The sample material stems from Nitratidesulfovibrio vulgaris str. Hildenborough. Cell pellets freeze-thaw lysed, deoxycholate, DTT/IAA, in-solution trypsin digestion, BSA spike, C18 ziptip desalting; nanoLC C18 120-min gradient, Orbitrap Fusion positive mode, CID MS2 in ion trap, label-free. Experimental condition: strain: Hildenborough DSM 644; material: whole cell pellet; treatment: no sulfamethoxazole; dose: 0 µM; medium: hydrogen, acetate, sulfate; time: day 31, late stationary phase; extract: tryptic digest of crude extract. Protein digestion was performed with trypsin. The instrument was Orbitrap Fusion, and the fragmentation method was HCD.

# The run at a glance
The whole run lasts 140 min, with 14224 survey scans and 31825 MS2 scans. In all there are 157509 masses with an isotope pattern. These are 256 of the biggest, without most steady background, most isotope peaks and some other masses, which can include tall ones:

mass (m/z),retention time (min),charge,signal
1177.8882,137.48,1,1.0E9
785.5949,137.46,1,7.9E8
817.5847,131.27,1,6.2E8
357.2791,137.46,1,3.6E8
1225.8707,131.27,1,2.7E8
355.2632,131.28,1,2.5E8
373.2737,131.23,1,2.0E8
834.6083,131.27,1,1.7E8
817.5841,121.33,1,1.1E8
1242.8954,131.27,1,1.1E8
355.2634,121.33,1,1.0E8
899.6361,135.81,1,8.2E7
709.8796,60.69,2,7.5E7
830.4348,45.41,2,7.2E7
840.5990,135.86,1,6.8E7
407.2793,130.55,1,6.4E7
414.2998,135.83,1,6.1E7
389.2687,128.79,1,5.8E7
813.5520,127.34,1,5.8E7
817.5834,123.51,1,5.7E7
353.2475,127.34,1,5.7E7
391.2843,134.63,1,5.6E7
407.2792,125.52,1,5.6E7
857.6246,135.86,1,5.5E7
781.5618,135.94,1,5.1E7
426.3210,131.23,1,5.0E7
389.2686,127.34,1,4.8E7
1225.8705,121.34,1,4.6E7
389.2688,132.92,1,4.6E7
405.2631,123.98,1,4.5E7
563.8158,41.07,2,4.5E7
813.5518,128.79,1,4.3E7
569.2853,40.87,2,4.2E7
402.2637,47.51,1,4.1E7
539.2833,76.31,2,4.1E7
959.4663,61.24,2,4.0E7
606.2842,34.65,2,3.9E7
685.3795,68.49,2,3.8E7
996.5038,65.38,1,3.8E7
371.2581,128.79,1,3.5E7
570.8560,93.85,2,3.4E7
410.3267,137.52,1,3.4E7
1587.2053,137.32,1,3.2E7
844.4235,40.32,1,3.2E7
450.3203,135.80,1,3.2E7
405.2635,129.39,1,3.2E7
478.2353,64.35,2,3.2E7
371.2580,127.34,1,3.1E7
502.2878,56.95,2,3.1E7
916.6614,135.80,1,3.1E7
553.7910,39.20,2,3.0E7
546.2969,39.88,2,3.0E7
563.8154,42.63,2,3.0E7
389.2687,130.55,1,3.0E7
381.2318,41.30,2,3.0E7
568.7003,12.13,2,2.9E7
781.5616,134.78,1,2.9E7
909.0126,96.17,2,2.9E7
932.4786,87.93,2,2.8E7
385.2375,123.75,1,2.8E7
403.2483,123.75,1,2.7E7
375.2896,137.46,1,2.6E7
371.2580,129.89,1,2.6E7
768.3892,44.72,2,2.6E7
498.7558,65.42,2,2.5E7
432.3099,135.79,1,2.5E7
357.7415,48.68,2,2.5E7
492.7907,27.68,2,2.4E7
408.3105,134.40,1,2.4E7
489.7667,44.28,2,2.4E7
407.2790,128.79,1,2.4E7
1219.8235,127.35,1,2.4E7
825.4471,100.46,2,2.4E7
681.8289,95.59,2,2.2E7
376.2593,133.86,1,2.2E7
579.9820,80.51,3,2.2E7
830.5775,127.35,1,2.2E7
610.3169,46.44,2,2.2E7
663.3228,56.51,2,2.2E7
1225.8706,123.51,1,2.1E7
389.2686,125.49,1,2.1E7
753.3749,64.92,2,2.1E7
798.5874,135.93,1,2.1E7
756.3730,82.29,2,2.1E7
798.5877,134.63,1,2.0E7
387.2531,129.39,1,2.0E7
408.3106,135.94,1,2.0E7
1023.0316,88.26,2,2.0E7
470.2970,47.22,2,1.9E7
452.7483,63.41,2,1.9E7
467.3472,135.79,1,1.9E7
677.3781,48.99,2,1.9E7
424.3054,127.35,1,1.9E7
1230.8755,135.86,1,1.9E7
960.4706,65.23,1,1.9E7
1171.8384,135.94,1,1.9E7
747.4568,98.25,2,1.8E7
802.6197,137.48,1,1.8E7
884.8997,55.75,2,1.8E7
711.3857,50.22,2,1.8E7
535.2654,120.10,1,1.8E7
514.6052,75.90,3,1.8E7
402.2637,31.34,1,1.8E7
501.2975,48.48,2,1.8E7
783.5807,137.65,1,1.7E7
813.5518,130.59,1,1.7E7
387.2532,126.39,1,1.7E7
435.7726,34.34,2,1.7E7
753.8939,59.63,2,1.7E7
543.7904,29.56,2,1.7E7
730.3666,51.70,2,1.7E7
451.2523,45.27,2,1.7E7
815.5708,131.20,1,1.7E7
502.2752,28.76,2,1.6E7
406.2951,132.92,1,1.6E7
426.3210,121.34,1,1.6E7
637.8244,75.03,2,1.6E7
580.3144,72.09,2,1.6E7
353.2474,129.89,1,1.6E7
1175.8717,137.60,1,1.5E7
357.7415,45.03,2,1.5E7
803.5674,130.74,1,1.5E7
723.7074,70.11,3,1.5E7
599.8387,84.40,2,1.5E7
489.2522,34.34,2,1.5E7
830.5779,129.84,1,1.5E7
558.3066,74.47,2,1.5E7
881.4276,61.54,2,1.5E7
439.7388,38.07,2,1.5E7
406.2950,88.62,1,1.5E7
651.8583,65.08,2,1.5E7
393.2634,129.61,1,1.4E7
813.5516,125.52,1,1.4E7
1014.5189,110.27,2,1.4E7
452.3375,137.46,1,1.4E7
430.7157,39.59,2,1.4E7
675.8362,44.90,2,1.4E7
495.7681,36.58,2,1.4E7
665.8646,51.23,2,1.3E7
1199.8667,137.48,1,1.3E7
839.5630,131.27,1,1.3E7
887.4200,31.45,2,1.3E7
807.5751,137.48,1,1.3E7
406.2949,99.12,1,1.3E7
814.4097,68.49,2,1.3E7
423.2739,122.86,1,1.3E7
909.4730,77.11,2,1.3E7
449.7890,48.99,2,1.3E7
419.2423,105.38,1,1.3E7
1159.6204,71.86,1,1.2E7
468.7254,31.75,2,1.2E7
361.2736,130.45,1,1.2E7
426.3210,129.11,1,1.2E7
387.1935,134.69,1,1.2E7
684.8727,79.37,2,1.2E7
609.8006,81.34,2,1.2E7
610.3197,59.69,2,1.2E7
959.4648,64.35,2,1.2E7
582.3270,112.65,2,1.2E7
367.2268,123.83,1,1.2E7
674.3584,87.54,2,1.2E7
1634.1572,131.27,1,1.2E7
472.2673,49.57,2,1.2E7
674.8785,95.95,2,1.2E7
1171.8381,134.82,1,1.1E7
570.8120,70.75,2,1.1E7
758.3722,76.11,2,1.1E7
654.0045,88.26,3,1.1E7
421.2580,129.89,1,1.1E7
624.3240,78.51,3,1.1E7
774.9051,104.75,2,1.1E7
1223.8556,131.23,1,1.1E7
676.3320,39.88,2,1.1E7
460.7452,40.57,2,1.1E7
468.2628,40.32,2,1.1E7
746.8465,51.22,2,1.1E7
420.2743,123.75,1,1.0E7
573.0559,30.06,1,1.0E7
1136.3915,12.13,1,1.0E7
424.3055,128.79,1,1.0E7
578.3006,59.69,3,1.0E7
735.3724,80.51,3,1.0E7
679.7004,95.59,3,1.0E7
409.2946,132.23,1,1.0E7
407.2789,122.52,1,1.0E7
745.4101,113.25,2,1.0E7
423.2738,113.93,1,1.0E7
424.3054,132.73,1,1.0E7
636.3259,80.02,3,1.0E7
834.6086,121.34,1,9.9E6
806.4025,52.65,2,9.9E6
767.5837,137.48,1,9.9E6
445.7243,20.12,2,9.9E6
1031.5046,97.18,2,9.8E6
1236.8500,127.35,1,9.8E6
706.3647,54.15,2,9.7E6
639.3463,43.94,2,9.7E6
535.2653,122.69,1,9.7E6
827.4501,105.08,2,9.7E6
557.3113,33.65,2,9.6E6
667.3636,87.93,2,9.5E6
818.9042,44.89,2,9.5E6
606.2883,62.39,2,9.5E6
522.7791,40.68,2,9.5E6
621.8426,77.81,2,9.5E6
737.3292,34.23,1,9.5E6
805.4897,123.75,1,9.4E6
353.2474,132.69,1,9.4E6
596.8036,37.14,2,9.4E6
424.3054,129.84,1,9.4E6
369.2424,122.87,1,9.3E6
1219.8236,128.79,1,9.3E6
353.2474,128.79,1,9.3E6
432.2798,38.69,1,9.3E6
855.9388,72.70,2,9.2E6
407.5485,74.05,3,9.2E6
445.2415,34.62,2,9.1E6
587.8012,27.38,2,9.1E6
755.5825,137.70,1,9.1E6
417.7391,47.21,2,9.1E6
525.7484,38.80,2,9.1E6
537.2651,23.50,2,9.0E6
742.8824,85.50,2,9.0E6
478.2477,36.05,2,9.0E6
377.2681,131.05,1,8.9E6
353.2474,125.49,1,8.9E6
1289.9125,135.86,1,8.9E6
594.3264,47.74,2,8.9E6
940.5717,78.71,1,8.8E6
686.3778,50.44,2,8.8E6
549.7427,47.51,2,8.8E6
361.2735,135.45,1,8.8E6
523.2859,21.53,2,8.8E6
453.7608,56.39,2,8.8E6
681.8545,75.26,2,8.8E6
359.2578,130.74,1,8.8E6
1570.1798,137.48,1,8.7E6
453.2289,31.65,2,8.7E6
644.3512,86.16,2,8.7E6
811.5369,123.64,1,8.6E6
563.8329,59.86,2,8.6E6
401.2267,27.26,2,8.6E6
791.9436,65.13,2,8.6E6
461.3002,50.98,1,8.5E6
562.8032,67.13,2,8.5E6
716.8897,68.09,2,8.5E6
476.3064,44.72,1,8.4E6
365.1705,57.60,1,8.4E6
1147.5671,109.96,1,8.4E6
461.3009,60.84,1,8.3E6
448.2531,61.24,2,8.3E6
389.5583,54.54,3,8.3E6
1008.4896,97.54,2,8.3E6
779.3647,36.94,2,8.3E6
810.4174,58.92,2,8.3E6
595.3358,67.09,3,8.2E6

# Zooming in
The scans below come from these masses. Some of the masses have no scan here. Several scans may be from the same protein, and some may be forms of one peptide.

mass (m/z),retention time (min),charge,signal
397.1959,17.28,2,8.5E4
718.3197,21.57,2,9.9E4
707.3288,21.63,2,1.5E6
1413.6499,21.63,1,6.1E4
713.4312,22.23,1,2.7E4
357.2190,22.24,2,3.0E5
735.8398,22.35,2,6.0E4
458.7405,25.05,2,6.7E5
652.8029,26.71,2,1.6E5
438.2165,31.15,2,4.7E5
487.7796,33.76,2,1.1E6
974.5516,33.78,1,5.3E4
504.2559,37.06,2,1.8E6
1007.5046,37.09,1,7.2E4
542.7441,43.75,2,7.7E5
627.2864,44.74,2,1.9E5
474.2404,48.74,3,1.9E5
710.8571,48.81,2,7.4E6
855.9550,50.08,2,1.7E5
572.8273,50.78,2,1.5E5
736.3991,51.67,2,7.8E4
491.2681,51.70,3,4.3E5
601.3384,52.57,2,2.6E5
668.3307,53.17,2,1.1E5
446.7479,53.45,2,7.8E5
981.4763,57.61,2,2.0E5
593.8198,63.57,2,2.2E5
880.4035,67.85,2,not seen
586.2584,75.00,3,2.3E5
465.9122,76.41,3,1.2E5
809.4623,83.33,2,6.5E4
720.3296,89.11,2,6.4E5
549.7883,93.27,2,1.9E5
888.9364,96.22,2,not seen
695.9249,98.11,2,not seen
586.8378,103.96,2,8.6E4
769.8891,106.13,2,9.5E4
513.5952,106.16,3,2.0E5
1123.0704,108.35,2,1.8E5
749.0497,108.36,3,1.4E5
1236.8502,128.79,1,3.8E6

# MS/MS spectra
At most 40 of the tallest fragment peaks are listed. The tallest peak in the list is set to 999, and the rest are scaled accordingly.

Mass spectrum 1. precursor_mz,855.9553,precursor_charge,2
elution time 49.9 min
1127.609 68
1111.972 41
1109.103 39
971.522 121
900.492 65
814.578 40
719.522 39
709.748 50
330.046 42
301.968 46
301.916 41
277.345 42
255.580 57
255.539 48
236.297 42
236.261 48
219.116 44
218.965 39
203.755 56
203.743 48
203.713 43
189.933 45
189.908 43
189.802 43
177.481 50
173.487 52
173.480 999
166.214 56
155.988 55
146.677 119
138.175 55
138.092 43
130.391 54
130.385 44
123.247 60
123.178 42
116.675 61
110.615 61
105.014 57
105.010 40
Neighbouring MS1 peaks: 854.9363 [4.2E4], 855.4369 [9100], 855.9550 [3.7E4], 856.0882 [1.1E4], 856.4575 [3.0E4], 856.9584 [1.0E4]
Peaks accounted for:
  900.492 y8+
  971.522 y9+ +A
  1127.609 y11+ +GV
Top candidate: AQAEALGVAPESLPTTR
Reliability: 0.60
Source protein: Probable membrane transporter protein (DVU_0770, Q72E09), if the peptide is right

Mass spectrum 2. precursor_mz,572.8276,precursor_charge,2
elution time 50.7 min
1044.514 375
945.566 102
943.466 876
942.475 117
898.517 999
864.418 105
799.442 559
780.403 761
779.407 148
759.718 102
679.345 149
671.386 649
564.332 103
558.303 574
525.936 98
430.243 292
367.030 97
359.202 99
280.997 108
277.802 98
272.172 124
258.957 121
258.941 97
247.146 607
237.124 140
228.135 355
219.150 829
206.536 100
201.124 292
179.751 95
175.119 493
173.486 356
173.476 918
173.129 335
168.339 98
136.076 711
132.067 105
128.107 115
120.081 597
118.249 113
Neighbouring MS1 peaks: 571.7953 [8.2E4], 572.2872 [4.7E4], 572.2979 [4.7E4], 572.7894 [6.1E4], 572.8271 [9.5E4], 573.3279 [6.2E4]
Peaks accounted for:
  175.119 y1+ +R
  272.172 y2+ +P
  430.243 y4+ +GT
  558.303 y5+ +Q
  671.386 y6+ +L
  799.442 y7+ +Q
  898.517 y8+ +V
  247.146 b2+ +FV
  219.150 a2+
  228.135 int VQ
  120.081 immonium F
Top candidate: FVVQLQGTPR
Reliability: 0.99
Source protein: Ech hydrogenase, subunit EchF, putative (DVU_0429, Q72EY9)

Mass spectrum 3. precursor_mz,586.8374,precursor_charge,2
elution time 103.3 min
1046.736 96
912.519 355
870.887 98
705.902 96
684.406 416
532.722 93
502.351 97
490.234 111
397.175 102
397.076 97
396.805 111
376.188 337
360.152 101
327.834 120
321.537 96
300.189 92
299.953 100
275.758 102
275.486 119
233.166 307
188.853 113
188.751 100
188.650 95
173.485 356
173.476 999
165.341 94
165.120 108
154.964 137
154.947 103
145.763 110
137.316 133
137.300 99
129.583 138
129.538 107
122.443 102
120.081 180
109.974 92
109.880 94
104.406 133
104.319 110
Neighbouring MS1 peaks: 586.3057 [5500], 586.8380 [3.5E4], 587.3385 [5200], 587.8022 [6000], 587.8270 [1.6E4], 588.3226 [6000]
Peaks accounted for:
  684.406 y6+
  912.519 y8+ +DI
  376.188 b3+ +FLD
  233.166 a2+
  120.081 immonium F
Top candidate: FLDIPDIIAR
Reliability: 0.90
Source protein: 1-deoxy-D-xylulose 5-phosphate reductoisomerase (dxr, Q72DR3)

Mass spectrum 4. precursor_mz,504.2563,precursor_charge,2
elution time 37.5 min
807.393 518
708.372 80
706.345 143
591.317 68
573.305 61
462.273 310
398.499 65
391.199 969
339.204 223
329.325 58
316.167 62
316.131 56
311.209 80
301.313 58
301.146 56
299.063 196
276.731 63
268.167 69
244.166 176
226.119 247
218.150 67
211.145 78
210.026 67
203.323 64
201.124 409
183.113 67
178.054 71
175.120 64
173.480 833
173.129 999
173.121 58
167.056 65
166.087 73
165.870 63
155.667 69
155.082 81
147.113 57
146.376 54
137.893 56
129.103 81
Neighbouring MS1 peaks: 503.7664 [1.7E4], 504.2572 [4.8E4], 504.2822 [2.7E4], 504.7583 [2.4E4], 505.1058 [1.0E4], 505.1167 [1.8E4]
Peaks accounted for:
  147.113 y1+ +K
  218.150 y2+ +A
  462.273 y4+ +PF
  591.317 y5+ +E
  706.345 y6+ +D
  807.393 y7+ +T
  201.124 b2+ +SL
  129.103 y1-H2O+
  573.305 y5-H2O+
  183.113 b2-H2O+
  173.129 a2+
  316.167 int PFA
Top candidate: SLTDEPFAK
Reliability: 0.99
Source protein: phosphoenolpyruvate--glycerone phosphotransferase (DVU_0979, Q72DF0)

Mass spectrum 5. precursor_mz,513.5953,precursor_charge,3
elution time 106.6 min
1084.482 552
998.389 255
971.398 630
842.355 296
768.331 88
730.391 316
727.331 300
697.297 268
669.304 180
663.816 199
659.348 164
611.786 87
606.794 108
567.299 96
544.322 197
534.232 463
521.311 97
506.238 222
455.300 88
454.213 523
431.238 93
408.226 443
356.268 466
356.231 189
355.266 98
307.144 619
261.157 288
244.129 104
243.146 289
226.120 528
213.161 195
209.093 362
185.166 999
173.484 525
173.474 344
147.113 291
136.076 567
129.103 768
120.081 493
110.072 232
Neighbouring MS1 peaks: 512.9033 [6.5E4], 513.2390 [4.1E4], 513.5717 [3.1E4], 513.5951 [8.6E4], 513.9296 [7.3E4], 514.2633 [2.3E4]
Peaks accounted for:
  147.113 y1+ +K
  307.144 y2+ +C(cam)
  454.213 y3+ +F
  567.299 y4+ +I
  727.331 y5+ +C(cam)
  842.355 y6+ +D
  971.398 y7+ +E
  1084.482 y8+ +I
  606.794 y9++ +K
  663.816 y10++ +N
  213.161 b2+ +LV
  455.300 b4+ +NK
  129.103 y1-H2O+
  534.232 y8-NH3++
  185.166 a2+
  243.146 int NK
  356.231 int NKI
  120.081 immonium F
Top candidate: LVNKIEDC(cam)IFC(cam)K
Reliability: 0.99
Source protein: Ech hydrogenase, subunit EchF, putative (DVU_0429, Q72EY9)

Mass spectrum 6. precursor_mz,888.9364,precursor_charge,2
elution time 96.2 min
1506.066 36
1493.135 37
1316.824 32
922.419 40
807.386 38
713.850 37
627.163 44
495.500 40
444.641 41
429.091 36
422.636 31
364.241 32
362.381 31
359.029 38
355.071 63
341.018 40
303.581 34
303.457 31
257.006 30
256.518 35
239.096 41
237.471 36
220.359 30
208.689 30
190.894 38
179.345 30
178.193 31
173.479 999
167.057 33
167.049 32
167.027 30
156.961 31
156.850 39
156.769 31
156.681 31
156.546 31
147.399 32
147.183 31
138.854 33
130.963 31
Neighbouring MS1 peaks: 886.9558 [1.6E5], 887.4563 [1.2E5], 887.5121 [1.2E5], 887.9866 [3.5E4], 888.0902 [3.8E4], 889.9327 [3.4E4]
Peaks accounted for:
  807.386 y6+
  922.419 y7+ +D
Top candidate: VNQTLEGLDLMC(cam)DLR
Reliability: 0.60
Source protein: Response regulator (DVU_0111, Q72FV2), if the peptide is right

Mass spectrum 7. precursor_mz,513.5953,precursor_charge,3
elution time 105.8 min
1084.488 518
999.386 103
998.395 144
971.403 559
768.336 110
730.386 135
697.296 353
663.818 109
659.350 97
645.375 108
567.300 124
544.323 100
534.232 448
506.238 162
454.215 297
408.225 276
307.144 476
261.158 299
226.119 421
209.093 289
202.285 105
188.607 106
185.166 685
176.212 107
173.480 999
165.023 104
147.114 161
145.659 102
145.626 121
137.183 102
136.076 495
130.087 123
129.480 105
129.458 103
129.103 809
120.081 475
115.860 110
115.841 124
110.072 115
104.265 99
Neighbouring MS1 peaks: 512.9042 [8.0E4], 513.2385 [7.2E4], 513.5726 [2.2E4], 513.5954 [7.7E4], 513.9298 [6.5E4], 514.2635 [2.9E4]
The same precursor as scan 5. Recurring here: scan 5's y1+, y2+, y3+, y4+, y7+, y8+ and y10++.
Peaks accounted for:
  147.114 y1+ +K
  307.144 y2+ +C(cam)
  454.215 y3+ +F
  567.300 y4+ +I
  971.403 y7+ +EDC(cam)
  1084.488 y8+ +I
  663.818 y10++ +NK
  129.103 y1-H2O+
  130.087 y1-NH3+
  534.232 y8-NH3++
  185.166 a2+
  120.081 immonium F
Top candidate: LVNKIEDC(cam)IFC(cam)K
Reliability: 0.99
Source protein: Ech hydrogenase, subunit EchF, putative (DVU_0429, Q72EY9)

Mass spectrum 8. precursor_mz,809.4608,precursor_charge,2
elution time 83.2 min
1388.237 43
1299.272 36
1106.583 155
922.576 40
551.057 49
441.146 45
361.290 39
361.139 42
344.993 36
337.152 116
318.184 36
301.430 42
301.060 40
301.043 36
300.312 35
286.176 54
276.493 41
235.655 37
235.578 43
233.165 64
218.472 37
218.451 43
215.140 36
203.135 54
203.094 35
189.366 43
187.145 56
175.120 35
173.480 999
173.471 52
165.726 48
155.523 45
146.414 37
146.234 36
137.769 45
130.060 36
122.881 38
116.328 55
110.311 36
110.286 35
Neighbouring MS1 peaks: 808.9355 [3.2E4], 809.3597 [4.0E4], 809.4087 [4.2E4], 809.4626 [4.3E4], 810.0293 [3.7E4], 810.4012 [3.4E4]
Peaks accounted for:
  175.120 y1+ +R
  1106.583 y12+
  215.140 b2+ +TL
  286.176 b3+ +A
  187.145 a2+
Top candidate: TLALLGSTGSIGTSALR
Reliability: 0.90
Source protein: 1-deoxy-D-xylulose 5-phosphate reductoisomerase (dxr, Q72DR3)

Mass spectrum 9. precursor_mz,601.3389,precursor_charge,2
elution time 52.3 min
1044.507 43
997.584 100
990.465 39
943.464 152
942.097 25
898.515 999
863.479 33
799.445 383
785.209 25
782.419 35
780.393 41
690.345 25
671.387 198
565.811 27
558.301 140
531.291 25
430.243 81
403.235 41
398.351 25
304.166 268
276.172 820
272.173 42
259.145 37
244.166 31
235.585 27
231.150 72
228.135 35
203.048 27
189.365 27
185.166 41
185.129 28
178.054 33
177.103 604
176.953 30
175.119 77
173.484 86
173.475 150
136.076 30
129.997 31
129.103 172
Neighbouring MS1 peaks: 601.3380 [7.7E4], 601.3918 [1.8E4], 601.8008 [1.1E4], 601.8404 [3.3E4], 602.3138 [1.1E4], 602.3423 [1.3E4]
Compared with scan 2, this peptide measures about 57.02 Da heavier. Shared peaks include scan 2's y1+, y2+, y4+, y5+, y6+, y7+ and y8+. Moved by the same mass: scan 2's b2+ to 304.166.
Peaks accounted for:
  175.119 y1+ +R
  272.173 y2+ +P
  430.243 y4+ +GT
  558.301 y5+ +Q
  671.387 y6+ +L
  799.445 y7+ +Q
  898.515 y8+ +V
  997.584 y9+ +V
  304.166 b2+ +(cam)-FV
  403.235 b3+ +V
  531.291 b4+ +Q
  782.419 y7-NH3+
  177.103 a1+
  276.172 a2+
  228.135 int VQ
Top candidate: (cam)-FVVQLQGTPR
Reliability: 0.85
Source protein: Ech hydrogenase, subunit EchF, putative (DVU_0429, Q72EY9)

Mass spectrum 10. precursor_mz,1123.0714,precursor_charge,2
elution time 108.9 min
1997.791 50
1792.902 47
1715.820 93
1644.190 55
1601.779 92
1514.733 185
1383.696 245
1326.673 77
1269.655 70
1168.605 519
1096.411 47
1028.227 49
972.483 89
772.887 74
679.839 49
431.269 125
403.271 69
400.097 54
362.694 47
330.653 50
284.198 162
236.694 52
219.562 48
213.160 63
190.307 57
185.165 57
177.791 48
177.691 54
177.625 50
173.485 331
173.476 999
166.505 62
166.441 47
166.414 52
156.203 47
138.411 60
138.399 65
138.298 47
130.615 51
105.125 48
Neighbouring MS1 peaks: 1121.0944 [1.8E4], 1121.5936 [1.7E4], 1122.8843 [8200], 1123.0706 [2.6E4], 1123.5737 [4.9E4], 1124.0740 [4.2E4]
Peaks accounted for:
  972.483 y8+
  1168.605 y10+ +PV
  1269.655 y11+ +T
  1326.673 y12+ +G
  1383.696 y13+ +G
  1514.733 y14+ +M
  1601.779 y15+ +S
  1715.820 y16+ +N
  213.160 b2+ +VI
  284.198 b3+ +A
  431.269 b4+ +F
  185.165 a2+
  403.271 a4+
Top candidate: VIAFVNSMGGTPVSELYAAYR
Reliability: 0.99
Source protein: phosphoenolpyruvate--glycerone phosphotransferase (DVU_0979, Q72DF0)

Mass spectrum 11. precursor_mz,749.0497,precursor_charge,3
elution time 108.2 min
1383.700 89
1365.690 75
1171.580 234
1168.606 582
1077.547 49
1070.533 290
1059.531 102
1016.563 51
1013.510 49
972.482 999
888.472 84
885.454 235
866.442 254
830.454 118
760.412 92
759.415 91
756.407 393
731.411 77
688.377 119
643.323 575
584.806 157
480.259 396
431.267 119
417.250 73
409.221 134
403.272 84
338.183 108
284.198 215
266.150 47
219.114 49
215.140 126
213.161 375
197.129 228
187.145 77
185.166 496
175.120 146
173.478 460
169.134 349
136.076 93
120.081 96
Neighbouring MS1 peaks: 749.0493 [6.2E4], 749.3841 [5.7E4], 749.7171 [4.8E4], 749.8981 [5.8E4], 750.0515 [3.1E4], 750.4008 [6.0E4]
The same neutral mass as scan 10, at another charge. Recurring here: scan 10's b2+, b3+, b4+, y8+, y10+ and y13+.
Peaks accounted for:
  175.120 y1+ +R
  338.183 y2+ +Y
  409.221 y3+ +A
  480.259 y4+ +A
  643.323 y5+ +Y
  756.407 y6+ +L
  885.454 y7+ +E
  972.482 y8+ +S
  1168.606 y10+ +PV
  584.806 y10++
  1383.700 y13+ +GGT
  213.161 b2+ +VI
  284.198 b3+ +A
  431.267 b4+ +F
  731.411 b7+ +VNS
  1077.547 b11+
  1365.690 y13-H2O+
  1059.531 b11-H2O+
  185.166 a2+
  403.272 a4+
  169.134 int PV-CO
  197.129 int PV
  219.114 int AF
  120.081 immonium F
  136.076 immonium Y
Top candidate: VIAFVNSMGGTPVSELYAAYR
Reliability: 0.99
Source protein: phosphoenolpyruvate--glycerone phosphotransferase (DVU_0979, Q72DF0)
Further peaks fit a co-eluting peptide: LTLTGFGTFAVESR, charge 2, m/z 749.90; its peaks: b2+ 215.140, y8+ 866.442, y9+ 1013.510, y10+ 1070.533, y11+ 1171.580

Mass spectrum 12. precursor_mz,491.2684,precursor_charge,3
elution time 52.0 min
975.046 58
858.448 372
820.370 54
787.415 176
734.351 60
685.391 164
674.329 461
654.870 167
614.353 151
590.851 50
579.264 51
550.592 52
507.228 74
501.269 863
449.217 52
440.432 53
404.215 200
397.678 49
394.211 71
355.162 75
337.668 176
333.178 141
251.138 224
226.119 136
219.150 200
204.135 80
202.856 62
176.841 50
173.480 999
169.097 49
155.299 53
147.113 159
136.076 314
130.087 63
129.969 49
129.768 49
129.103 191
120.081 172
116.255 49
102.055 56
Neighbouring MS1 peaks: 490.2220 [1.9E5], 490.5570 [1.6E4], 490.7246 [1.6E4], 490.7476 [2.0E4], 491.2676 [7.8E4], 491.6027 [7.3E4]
Peaks accounted for:
  147.113 y1+ +K
  333.178 y3+ +GE
  404.215 y4+ +A
  501.269 y5+ +P
  251.138 y5++
  614.353 y6+ +L
  685.391 y7+ +A
  654.870 y12++
  449.217 b3+ +YER
  674.329 b5+ +PQ
  337.668 b5++
  787.415 b6+ +I
  394.211 b6++
  858.448 b7+ +A
  129.103 y1-H2O+
  130.087 y1-NH3+
  169.097 int PA
  226.119 int PQ
  355.162 int PAGE
  102.055 immonium E
  136.076 immonium Y
Top candidate: YERPQIALPAGEK
Reliability: 0.99
Source protein: Cytochrome c family protein (DVU_1288, Q72CJ5)

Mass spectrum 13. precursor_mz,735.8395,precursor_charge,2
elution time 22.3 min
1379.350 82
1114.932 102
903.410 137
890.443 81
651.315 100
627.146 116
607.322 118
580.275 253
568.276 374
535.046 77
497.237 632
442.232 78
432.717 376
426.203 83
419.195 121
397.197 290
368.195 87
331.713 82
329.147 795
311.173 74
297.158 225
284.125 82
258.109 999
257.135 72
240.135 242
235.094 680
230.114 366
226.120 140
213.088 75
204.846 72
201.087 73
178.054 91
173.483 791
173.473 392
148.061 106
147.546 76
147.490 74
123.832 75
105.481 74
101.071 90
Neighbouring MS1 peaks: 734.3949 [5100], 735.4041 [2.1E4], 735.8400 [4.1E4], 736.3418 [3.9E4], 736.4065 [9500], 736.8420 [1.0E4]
Peaks accounted for:
  148.061 y1+ +E
  235.094 y2+ +S
  903.410 y9+
  258.109 b2+ +(cam)-AE
  329.147 b3+ +A
  426.203 b4+ +P
  497.237 b5+ +A
  568.276 b6+ +A
  101.071 a1+
  230.114 a2+
  201.087 int EA
  226.120 int PQ
  240.135 int APA
  297.158 int APQ
  311.173 int APAA
  368.195 int AAPQ
Top candidate: (cam)-AEAPAAPQAAETASE
Reliability: 0.75
Source protein: Ech hydrogenase, subunit EchF, putative (DVU_0429, Q72EY9), if the peptide is right

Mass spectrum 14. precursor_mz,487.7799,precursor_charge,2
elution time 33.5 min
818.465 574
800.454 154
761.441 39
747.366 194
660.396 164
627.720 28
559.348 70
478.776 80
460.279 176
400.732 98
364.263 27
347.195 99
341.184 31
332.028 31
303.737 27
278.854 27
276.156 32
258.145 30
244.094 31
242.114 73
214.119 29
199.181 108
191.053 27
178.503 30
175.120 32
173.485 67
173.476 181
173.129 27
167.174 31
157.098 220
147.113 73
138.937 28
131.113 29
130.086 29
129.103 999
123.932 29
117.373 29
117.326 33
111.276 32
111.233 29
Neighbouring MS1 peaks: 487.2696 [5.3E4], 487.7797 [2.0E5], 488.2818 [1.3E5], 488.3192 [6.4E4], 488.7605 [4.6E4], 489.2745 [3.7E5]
Peaks accounted for:
  147.113 y1+ +K
  276.156 y2+ +E
  347.195 y3+ +A
  460.279 y4+ +L
  559.348 y5+ +V
  660.396 y6+ +T
  761.441 y7+ +T
  818.465 y8+ +G
  157.098 b2+ +GV
  214.119 b3+ +G
  130.086 y1-NH3+
  258.145 y2-H2O+
  800.454 y8-H2O+
  400.732 y8-H2O++
  129.103 a2+
  478.776 prec-H2O++
Top candidate: GVGTTVLAEK
Reliability: 0.99
Source protein: phosphoenolpyruvate--glycerone phosphotransferase (DVU_0979, Q72DF0)

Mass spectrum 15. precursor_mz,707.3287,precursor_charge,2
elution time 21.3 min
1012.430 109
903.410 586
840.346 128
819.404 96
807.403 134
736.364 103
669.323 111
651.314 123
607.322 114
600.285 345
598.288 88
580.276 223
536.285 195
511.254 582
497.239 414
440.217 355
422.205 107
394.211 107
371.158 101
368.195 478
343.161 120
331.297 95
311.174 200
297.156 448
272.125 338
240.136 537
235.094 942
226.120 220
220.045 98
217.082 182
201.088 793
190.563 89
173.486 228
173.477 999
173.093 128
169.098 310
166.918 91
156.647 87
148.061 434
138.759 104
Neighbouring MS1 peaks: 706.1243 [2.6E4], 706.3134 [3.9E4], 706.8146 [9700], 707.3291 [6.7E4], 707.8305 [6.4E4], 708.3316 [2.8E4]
Peaks accounted for:
  148.061 y1+ +E
  235.094 y2+ +S
  903.410 y9+
  201.088 b2+ +AE
  272.125 b3+ +A
  440.217 b5+ +PA
  511.254 b6+ +A
  736.364 b8+ +PQ
  807.403 b9+ +A
  217.082 y2-H2O+
  422.205 b5-H2O+
  173.093 a2+
  169.098 int AP
  226.120 int PQ
  240.136 int APA
  297.156 int APQ
  311.174 int APAA
  368.195 int AAPQ
  497.239 int PQAAE
  536.285 int PAAPQA
  598.288 int PQAAET
Top candidate: AEAPAAPQAAETASE
Reliability: 0.99
Source protein: Ech hydrogenase, subunit EchF, putative (DVU_0429, Q72EY9)

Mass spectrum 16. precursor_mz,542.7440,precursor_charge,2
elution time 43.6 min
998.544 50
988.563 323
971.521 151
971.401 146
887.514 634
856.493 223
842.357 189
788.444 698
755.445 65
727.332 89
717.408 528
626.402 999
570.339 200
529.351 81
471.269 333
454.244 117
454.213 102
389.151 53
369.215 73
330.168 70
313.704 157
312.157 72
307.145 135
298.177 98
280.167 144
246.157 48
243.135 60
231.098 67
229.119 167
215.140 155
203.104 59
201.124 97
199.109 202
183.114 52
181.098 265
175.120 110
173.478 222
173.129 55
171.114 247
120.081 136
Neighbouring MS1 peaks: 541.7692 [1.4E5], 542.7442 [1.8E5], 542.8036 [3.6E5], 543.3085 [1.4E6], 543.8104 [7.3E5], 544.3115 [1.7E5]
Relative to scan 5, this peptide measures about 454.29 Da lighter. Recurring here: that scan's y2+, y3+, y5+, y6+ and y7+.
Peaks accounted for:
  307.145 y2+ +C(cam)K
  454.213 y3+ +F
  727.332 y5+ +C(cam)I
  842.357 y6+ +D
  971.401 y7+ +E
  243.135 b2+ +IE
  215.140 a2+
  330.168 a3+
  120.081 immonium F
Top candidate: IEDC(cam)IFC(cam)K
Reliability: 0.90
Source protein: Ech hydrogenase, subunit EchF, putative (DVU_0429, Q72EY9)

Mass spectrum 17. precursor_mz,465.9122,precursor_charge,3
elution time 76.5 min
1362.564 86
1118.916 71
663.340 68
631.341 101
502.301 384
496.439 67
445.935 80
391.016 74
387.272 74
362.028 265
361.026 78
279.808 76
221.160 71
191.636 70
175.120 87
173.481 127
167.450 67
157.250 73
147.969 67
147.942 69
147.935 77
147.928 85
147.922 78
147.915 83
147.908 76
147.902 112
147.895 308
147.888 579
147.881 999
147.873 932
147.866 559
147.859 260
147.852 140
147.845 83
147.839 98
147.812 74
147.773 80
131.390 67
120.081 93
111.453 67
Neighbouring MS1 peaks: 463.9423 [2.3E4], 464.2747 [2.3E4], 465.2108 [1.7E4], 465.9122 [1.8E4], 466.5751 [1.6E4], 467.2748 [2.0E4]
Peaks accounted for:
  175.120 y1+ +R
  387.272 y3+ +VL
  502.301 y4+ +D
  631.341 y5+ +E
Top candidate: VAHSLADAEDVLR
Reliability: 0.80
Source protein: Response regulator (DVU_0111, Q72FV2), if the peptide is right

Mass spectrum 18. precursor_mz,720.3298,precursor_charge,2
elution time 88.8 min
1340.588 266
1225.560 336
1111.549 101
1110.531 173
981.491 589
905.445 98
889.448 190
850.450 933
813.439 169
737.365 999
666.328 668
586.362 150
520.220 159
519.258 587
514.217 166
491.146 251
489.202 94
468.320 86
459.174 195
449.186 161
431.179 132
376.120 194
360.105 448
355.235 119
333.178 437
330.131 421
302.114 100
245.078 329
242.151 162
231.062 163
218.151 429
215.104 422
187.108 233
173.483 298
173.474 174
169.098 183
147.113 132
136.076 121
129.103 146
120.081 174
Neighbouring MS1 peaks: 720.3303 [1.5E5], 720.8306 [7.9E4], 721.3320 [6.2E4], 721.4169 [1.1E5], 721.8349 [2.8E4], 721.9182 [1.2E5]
Peaks accounted for:
  147.113 y1+ +K
  218.151 y2+ +A
  333.178 y3+ +D
  519.258 y4+ +W
  666.328 y5+ +F
  737.365 y6+ +A
  850.450 y7+ +L
  981.491 y8+ +M
  1110.531 y9+ +E
  1225.560 y10+ +D
  1340.588 y11+ +D
  215.104 b2+ +VD
  330.131 b3+ +D
  459.174 b4+ +E
  129.103 y1-H2O+
  187.108 a2+
  431.179 a4+
  231.062 int DD
  245.078 int DE
  302.114 int WD
  360.105 int DDE
  376.120 int DEM
  449.186 int FWD
  489.202 int DEML
  491.146 int DDEM
  520.220 int AFWD
  120.081 immonium F
Top candidate: VDDEMLAFWDAK
Reliability: 0.99
Source protein: phosphoenolpyruvate--glycerone phosphotransferase (DVU_0979, Q72DF0)

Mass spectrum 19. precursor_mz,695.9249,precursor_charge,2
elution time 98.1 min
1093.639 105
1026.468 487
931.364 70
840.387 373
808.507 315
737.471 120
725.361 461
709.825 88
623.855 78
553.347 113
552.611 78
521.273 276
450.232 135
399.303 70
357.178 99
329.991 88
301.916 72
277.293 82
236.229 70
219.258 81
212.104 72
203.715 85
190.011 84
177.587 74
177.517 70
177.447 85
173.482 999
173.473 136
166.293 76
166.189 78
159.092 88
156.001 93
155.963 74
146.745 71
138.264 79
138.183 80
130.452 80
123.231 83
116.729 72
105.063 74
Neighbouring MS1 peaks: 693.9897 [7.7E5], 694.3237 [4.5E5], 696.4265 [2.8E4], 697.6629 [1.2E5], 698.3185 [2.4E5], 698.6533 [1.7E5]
Peaks accounted for:
  553.347 y5+
  737.471 y7+ +AI
  808.507 y8+ +A
  1093.639 y11+ +DGI
Top candidate: ALLDGIAAIPAIPR
Reliability: 0.90
Source protein: tRNA dimethylallyltransferase (miaA, Q72BV1)

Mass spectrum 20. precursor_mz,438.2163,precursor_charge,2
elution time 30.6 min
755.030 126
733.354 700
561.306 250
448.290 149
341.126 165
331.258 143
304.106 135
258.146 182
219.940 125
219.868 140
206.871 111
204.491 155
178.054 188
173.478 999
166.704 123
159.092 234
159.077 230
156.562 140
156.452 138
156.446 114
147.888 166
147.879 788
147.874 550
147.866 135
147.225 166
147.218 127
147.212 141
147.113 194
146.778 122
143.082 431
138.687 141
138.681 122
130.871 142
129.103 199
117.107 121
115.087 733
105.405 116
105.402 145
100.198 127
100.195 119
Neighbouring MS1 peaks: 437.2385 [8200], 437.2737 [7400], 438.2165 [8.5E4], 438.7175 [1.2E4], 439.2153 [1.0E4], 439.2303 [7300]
Peaks accounted for:
  147.113 y1+ +K
  561.306 y4+ +WVE
  733.354 y6+ +GD
  143.082 b2+ +AA
  129.103 y1-H2O+
  258.146 y2-H2O+
  115.087 a2+
  159.092 immonium W
Top candidate: AAGDWVEK
Reliability: 0.90
Source protein: phosphoenolpyruvate--glycerone phosphotransferase (DVU_0979, Q72DF0)

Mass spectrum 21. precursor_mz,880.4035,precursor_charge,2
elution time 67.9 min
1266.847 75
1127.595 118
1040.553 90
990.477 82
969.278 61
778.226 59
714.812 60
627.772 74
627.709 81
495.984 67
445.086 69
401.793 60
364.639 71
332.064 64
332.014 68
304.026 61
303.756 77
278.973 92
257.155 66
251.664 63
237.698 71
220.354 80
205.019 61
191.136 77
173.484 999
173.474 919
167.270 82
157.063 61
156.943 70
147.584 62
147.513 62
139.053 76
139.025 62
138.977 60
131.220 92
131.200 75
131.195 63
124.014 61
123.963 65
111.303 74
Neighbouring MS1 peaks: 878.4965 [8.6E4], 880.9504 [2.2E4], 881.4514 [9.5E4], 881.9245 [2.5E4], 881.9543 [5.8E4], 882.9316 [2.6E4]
Peaks accounted for:
  1040.553 y9+
  1127.595 y10+ +S
Top candidate: AAEDDMSPMQDALLPR
Reliability: 0.60
Source protein: HAMP domain/sigma-54 interaction domain protein (DVU_0151, Q72FR2), if the peptide is right

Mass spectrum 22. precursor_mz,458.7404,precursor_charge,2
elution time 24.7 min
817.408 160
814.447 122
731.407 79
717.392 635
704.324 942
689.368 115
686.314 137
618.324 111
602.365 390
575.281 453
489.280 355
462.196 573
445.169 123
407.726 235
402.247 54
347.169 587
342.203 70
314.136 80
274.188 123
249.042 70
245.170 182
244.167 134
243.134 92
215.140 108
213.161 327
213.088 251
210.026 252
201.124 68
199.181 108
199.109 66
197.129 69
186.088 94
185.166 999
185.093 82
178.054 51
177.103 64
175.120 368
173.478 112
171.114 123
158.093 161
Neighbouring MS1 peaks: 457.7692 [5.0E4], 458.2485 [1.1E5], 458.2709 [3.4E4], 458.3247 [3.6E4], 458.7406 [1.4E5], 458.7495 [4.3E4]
Peaks accounted for:
  175.120 y1+ +R
  575.281 y5+
  704.324 y6+ +E
  213.161 b2+ +IV
  342.203 b3+ +E
  158.093 y1-NH3+
  686.314 y6-H2O+
  185.166 a2+
Top candidate: IVEEEAAR
Reliability: 0.80
Source protein: Hydrogenase maturation factor HypA 2 (hypA2, Q729Q7), if the peptide is right
Further peaks fit a co-eluting peptide: TPDLSQVR, charge 2, m/z 458.25; its peaks: b2+ 199.109, y2+ 274.188, b3+ 314.136, y3+ 402.247, y4+ 489.280, y5+ 602.365, y6+ 717.392, y7+ 814.447

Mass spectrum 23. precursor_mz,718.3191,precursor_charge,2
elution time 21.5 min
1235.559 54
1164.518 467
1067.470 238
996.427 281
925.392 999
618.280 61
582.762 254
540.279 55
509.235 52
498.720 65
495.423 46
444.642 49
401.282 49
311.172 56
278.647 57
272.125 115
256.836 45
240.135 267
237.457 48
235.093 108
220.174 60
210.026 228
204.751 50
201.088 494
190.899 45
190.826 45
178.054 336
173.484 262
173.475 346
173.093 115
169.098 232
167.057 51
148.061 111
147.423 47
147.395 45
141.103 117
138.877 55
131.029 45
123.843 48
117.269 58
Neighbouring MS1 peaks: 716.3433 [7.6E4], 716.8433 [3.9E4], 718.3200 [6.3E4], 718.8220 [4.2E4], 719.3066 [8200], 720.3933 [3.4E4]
Relative to scan 15, the neutral mass is about 21.98 Da heavier. Shared peaks include scan 15's b2+, b3+, y1+ and y2+. Shifted by that mass: that scan's y9+ to 925.392.
Peaks accounted for:
  148.061 y1+ +E
  235.093 y2+ +S
  925.392 y9+
  996.427 y10+ +A
  1067.470 y11+ +A
  1164.518 y12+ +P
  1235.559 y13+ +A
  201.088 b2+ +AE
  272.125 b3+ +A
  173.093 a2+
  141.103 int AP-CO
  169.098 int AP
  240.135 int APA
  311.172 int APAA
Top candidate: AEAPAAPQAAETASE + a sodium ion in place of a proton (+21.982 Da) (site open)
Reliability: 0.90
Source protein: Ech hydrogenase, subunit EchF, putative (DVU_0429, Q72EY9)

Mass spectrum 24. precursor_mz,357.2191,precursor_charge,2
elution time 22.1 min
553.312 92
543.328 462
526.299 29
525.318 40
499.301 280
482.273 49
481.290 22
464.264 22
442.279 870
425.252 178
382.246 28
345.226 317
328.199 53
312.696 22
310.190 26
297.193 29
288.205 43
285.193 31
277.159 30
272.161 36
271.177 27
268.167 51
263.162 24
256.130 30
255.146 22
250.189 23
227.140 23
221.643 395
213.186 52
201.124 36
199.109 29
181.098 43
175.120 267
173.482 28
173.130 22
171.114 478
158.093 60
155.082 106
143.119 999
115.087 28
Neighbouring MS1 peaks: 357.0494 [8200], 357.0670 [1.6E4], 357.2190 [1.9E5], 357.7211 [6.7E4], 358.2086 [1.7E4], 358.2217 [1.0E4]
Peaks accounted for:
  175.120 y1+ +R
  288.205 y2+ +L
  345.226 y3+ +G
  442.279 y4+ +P
  221.643 y4++
  543.328 y5+ +T
  171.114 b2+ +AV
  272.161 b3+ +T
  158.093 y1-NH3+
  271.177 y2-NH3+
  328.199 y3-NH3+
  425.252 y4-NH3+
  525.318 y5-H2O+
  526.299 y5-NH3+
  263.162 y5-H2O++
  312.696 y6-H2O++
  143.119 a2+
  155.082 int PG
  173.130 int VT-CO
  181.098 int TP-H2O
  199.109 int TP
  201.124 int VT
  256.130 int TPG
  268.167 int PGL
Top candidate: AVTPGLR
Reliability: 0.90
Source protein: phosphoenolpyruvate--glycerone phosphotransferase (DVU_0979, Q72DF0)

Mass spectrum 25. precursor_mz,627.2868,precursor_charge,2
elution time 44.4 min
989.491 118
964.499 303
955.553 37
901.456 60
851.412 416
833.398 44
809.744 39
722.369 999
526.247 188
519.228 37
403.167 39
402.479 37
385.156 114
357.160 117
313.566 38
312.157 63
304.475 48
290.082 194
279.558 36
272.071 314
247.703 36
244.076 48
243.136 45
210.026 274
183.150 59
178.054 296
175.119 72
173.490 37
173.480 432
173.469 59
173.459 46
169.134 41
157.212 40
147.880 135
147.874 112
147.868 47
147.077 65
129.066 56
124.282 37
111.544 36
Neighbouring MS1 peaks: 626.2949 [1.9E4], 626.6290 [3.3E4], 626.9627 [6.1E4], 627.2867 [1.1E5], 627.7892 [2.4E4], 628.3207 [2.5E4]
Peaks accounted for:
  175.119 y1+ +R
  526.247 y4+ +GYM
  722.369 y6+ +PV
  851.412 y7+ +E
  964.499 y8+ +I
  290.082 b2+ +EC(cam)
  403.167 b3+ +I
  833.398 y7-H2O+
  272.071 b2-H2O+
  385.156 b3-H2O+
  243.136 int IE
Top candidate: EC(cam)IEPVGYMR
Reliability: 0.99
Source protein: Cytochrome c family protein (DVU_1288, Q72CJ5)

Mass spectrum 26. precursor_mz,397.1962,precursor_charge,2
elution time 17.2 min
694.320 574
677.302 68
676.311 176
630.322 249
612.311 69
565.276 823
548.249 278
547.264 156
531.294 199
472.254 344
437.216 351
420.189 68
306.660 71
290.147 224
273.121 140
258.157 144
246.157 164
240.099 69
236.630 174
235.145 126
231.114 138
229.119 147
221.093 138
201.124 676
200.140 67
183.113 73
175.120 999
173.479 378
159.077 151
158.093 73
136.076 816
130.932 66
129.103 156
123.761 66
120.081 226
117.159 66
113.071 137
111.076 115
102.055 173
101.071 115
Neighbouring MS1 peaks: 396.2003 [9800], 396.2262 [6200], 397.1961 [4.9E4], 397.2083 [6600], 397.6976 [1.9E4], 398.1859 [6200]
Peaks accounted for: nothing assigned
Top candidate: none found

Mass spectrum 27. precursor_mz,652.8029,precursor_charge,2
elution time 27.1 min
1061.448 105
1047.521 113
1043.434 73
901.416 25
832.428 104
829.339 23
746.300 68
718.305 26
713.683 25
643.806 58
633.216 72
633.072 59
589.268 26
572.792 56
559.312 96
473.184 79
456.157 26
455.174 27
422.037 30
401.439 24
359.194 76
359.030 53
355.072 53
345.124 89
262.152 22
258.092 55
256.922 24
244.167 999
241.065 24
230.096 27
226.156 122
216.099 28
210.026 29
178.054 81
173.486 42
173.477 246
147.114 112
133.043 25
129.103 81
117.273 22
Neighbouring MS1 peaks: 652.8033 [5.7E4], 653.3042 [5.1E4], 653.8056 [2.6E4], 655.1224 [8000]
Peaks accounted for:
  147.114 y1+ +K
  244.167 y2+ +P
  359.194 y3+ +D
  559.312 y5+ +TV
  832.428 y7+ +C(cam)I
  1047.521 y9+ +SQ
  572.792 y10++ +P
  258.092 b2+ +C(cam)P
  345.124 b3+ +S
  473.184 b4+ +Q
  633.216 b5+ +C(cam)
  746.300 b6+ +I
  1061.448 b9+ +TVD
  129.103 y1-H2O+
  226.156 y2-H2O+
  455.174 b4-H2O+
  456.157 b4-NH3+
  829.339 b7-H2O+
  1043.434 b9-H2O+
  133.043 a1+
  230.096 a2+
  718.305 a6+
  643.806 prec-H2O++
  216.099 int SQ
Top candidate: C(cam)PSQC(cam)ITVDPK
Reliability: 0.99
Source protein: Ech hydrogenase, subunit EchF, putative (DVU_0429, Q72EY9)

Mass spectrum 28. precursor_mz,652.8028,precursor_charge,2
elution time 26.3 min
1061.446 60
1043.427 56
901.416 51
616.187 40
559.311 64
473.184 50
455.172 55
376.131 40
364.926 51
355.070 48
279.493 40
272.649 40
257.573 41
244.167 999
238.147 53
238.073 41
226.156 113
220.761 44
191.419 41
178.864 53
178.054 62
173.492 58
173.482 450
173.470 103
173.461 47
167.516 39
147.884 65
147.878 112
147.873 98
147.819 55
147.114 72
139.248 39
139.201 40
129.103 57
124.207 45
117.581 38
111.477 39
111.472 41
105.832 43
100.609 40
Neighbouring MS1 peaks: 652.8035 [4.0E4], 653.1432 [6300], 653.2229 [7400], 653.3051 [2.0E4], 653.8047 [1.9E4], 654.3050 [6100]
Same precursor as scan 27. The peaks in common include that scan's b4+, b9+, y1+, y2+ and y5+.
Peaks accounted for:
  147.114 y1+ +K
  244.167 y2+ +P
  559.311 y5+ +TVD
  473.184 b4+
  1061.446 b9+
  129.103 y1-H2O+
  226.156 y2-H2O+
  455.172 b4-H2O+
  616.187 b5-NH3+
  1043.427 b9-H2O+
  376.131 int SQC(cam)
Top candidate: C(cam)PSQC(cam)ITVDPK
Reliability: 0.90
Source protein: Ech hydrogenase, subunit EchF, putative (DVU_0429, Q72EY9)

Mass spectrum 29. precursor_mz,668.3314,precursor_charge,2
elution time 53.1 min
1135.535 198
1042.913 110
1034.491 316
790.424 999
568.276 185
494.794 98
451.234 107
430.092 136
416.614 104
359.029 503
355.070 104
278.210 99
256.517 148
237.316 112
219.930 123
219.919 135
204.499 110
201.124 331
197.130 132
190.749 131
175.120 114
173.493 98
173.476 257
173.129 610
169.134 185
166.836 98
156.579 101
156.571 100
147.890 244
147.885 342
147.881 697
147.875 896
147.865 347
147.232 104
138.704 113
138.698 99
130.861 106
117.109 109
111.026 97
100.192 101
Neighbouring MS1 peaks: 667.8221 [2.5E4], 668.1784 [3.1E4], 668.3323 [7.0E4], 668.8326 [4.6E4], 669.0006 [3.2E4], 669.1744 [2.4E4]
Compared with scan 4, this peptide measures about 328.15 Da heavier. The peaks in common include scan 4's b2+. Shifted by that mass: that scan's y4+ to 790.424 (y7+ here), y6+ to 1034.491 (y9+ here), y7+ to 1135.535 (y10+ here).
Peaks accounted for:
  175.120 y1+ +R
  790.424 y7+
  1034.491 y9+ +DE
  1135.535 y10+ +T
  568.276 y10++
  201.124 b2+ +SL
  451.234 y8-H2O++
  173.129 a2+
Top candidate: SLTDEPFAKGDR
Reliability: 0.90
Source protein: phosphoenolpyruvate--glycerone phosphotransferase (DVU_0979, Q72DF0)

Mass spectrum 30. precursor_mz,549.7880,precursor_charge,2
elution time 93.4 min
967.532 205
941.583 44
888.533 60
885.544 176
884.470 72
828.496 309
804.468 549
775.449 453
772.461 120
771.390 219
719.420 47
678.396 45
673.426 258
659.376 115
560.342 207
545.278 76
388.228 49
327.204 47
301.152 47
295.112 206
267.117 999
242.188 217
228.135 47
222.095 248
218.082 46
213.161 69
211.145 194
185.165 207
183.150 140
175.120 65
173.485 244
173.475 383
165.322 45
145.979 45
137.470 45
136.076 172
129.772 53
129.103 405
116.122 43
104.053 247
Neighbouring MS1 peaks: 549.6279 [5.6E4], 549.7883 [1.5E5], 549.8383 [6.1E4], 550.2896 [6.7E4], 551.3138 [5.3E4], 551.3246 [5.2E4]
Peaks accounted for:
  560.342 y5+
  673.426 y6+ +L
  804.468 y7+ +M
  967.532 y8+ +Y
  295.112 b2+ +MY
  129.103 y1-H2O+
  242.188 y2-H2O+
  267.117 a2+
  301.152 int SNV
  327.204 int NVL
  104.053 immonium M
  136.076 immonium Y
Top candidate: MYMLSNVLK
Reliability: 0.99
Source protein: Ech hydrogenase, subunit EchF, putative (DVU_0429, Q72EY9)

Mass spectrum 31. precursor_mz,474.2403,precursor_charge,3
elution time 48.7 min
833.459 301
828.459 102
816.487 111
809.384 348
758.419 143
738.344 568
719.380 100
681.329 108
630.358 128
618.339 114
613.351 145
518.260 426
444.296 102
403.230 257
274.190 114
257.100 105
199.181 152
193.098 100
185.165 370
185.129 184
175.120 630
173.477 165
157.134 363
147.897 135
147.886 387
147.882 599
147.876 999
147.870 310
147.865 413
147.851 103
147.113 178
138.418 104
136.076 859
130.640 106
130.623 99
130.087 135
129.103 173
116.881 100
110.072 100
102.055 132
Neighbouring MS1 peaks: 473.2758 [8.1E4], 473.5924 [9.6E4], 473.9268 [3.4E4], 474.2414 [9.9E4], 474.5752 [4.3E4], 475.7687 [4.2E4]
Peaks accounted for:
  175.120 y1+ +R
  403.230 y3+ +LD
  518.260 y4+ +D
  681.329 y5+ +Y
  738.344 y6+ +G
  809.384 y7+ +A
  185.165 a2+
  102.055 immonium E
  136.076 immonium Y
Top candidate: IVGAAAEAGYDLDR
Reliability: 0.90
Source protein: phosphoenolpyruvate--glycerone phosphotransferase (DVU_0979, Q72DF0)

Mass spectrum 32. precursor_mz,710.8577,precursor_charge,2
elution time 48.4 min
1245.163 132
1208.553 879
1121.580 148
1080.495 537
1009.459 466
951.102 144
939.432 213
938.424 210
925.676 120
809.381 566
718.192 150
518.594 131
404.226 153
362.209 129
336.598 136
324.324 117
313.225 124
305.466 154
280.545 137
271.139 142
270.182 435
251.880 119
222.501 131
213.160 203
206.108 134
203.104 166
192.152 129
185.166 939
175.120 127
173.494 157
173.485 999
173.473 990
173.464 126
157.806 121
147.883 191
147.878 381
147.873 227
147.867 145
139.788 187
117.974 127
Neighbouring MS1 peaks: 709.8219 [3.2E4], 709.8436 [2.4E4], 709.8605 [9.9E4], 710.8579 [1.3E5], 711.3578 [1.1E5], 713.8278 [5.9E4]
Peaks accounted for:
  175.120 y1+ +R
  809.381 y7+
  938.424 y8+ +E
  1009.459 y9+ +A
  1080.495 y10+ +A
  1208.553 y12+ +GA
  213.160 b2+ +IV
  270.182 b3+ +G
  185.166 a2+
  271.139 int GAAA
  939.432 y8+ isotope
Top candidate: IVGAAAEAGYDLDR
Reliability: 0.99
Source protein: phosphoenolpyruvate--glycerone phosphotransferase (DVU_0979, Q72DF0)

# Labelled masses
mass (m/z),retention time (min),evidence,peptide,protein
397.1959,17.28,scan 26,unknown,-
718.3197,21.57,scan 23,"AEAPAAPQAAETASE and a sodium ion in place of a proton (+21.982 Da), position not fixed by the fragments","Ech hydrogenase, subunit EchF, putative (Q72EY9)"
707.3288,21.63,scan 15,AEAPAAPQAAETASE,"Ech hydrogenase, subunit EchF, putative (Q72EY9)"
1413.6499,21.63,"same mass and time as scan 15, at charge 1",AEAPAAPQAAETASE,"Ech hydrogenase, subunit EchF, putative (Q72EY9)"
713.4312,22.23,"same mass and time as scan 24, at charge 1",AVTPGLR,phosphoenolpyruvate--glycerone phosphotransferase (Q72DF0)
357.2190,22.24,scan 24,AVTPGLR,phosphoenolpyruvate--glycerone phosphotransferase (Q72DF0)
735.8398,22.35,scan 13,(cam)-AEAPAAPQAAETASE (uncertain),"Ech hydrogenase, subunit EchF, putative (Q72EY9), if the peptide is right"
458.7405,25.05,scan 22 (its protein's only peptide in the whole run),IVEEEAAR (uncertain),"hypA2, if the peptide is right (rests on one peptide)"
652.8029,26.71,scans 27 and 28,C(cam)PSQC(cam)ITVDPK,"Ech hydrogenase, subunit EchF, putative (Q72EY9)"
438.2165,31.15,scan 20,AAGDWVEK,phosphoenolpyruvate--glycerone phosphotransferase (Q72DF0)
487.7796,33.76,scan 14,GVGTTVLAEK,phosphoenolpyruvate--glycerone phosphotransferase (Q72DF0)
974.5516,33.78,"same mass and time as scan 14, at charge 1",GVGTTVLAEK,phosphoenolpyruvate--glycerone phosphotransferase (Q72DF0)
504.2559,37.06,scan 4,SLTDEPFAK,phosphoenolpyruvate--glycerone phosphotransferase (Q72DF0)
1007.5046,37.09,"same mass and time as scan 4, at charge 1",SLTDEPFAK,phosphoenolpyruvate--glycerone phosphotransferase (Q72DF0)
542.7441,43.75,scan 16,IEDC(cam)IFC(cam)K,"Ech hydrogenase, subunit EchF, putative (Q72EY9)"
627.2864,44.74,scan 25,EC(cam)IEPVGYMR,Cytochrome c family protein (Q72CJ5)
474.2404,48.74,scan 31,IVGAAAEAGYDLDR,phosphoenolpyruvate--glycerone phosphotransferase (Q72DF0)
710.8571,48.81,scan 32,IVGAAAEAGYDLDR,phosphoenolpyruvate--glycerone phosphotransferase (Q72DF0)
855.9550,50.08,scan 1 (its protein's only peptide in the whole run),AQAEALGVAPESLPTTR (uncertain),"Probable membrane transporter protein (Q72E09), if the peptide is right (rests on one peptide)"
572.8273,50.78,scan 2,FVVQLQGTPR,"Ech hydrogenase, subunit EchF, putative (Q72EY9)"
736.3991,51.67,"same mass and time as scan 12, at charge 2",YERPQIALPAGEK,Cytochrome c family protein (Q72CJ5)
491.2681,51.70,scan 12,YERPQIALPAGEK,Cytochrome c family protein (Q72CJ5)
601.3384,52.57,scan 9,(cam)-FVVQLQGTPR,"Ech hydrogenase, subunit EchF, putative (Q72EY9)"
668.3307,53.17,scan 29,SLTDEPFAKGDR,phosphoenolpyruvate--glycerone phosphotransferase (Q72DF0)
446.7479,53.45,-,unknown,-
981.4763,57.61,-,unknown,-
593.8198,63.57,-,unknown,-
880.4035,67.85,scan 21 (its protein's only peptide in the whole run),AAEDDMSPMQDALLPR (uncertain),"HAMP domain/sigma-54 interaction domain protein (Q72FR2), if the peptide is right (rests on one peptide)"
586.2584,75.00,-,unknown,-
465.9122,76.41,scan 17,VAHSLADAEDVLR (uncertain),"Response regulator (Q72FV2), if the peptide is right"
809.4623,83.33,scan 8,TLALLGSTGSIGTSALR,dxr
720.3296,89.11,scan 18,VDDEMLAFWDAK,phosphoenolpyruvate--glycerone phosphotransferase (Q72DF0)
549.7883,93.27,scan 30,MYMLSNVLK,"Ech hydrogenase, subunit EchF, putative (Q72EY9)"
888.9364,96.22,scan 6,VNQTLEGLDLMC(cam)DLR (uncertain),"Response regulator (Q72FV2), if the peptide is right"
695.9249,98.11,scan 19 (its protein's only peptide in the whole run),ALLDGIAAIPAIPR,miaA (rests on one peptide)
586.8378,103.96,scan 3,FLDIPDIIAR,dxr
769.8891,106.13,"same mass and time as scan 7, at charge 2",LVNKIEDC(cam)IFC(cam)K,"Ech hydrogenase, subunit EchF, putative (Q72EY9)"
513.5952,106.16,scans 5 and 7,LVNKIEDC(cam)IFC(cam)K,"Ech hydrogenase, subunit EchF, putative (Q72EY9)"
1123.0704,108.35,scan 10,VIAFVNSMGGTPVSELYAAYR,phosphoenolpyruvate--glycerone phosphotransferase (Q72DF0)
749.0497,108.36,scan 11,VIAFVNSMGGTPVSELYAAYR,phosphoenolpyruvate--glycerone phosphotransferase (Q72DF0)
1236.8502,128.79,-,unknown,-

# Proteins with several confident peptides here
- Scans 2, 5, 7, 9, 15, 16, 23, 27, 28 and 30: 6 peptides of Ech hydrogenase, subunit EchF, putative (DVU_0429, Q72EY9). These scans cover residues 1-9, 35-46, 52-62, 102-111 and 119-133 of its 133 residues. Scan 13 may belong here too.
- Scans 3 and 8: 2 peptides of 1-deoxy-D-xylulose 5-phosphate reductoisomerase (dxr, Q72DR3). These scans cover residues 20-36 and 359-368 of its 408 residues.
- Scans 4, 10, 11, 14, 18, 20, 24, 29, 31 and 32: 8 peptides of phosphoenolpyruvate--glycerone phosphotransferase (DVU_0979, Q72DF0). These scans cover residues 148-171, 257-297 and 334-352 of its 354 residues.
- Scans 12 and 25: 2 peptides of Cytochrome c family protein (DVU_1288, Q72CJ5). These scans cover residues 31-53 of its 126 residues.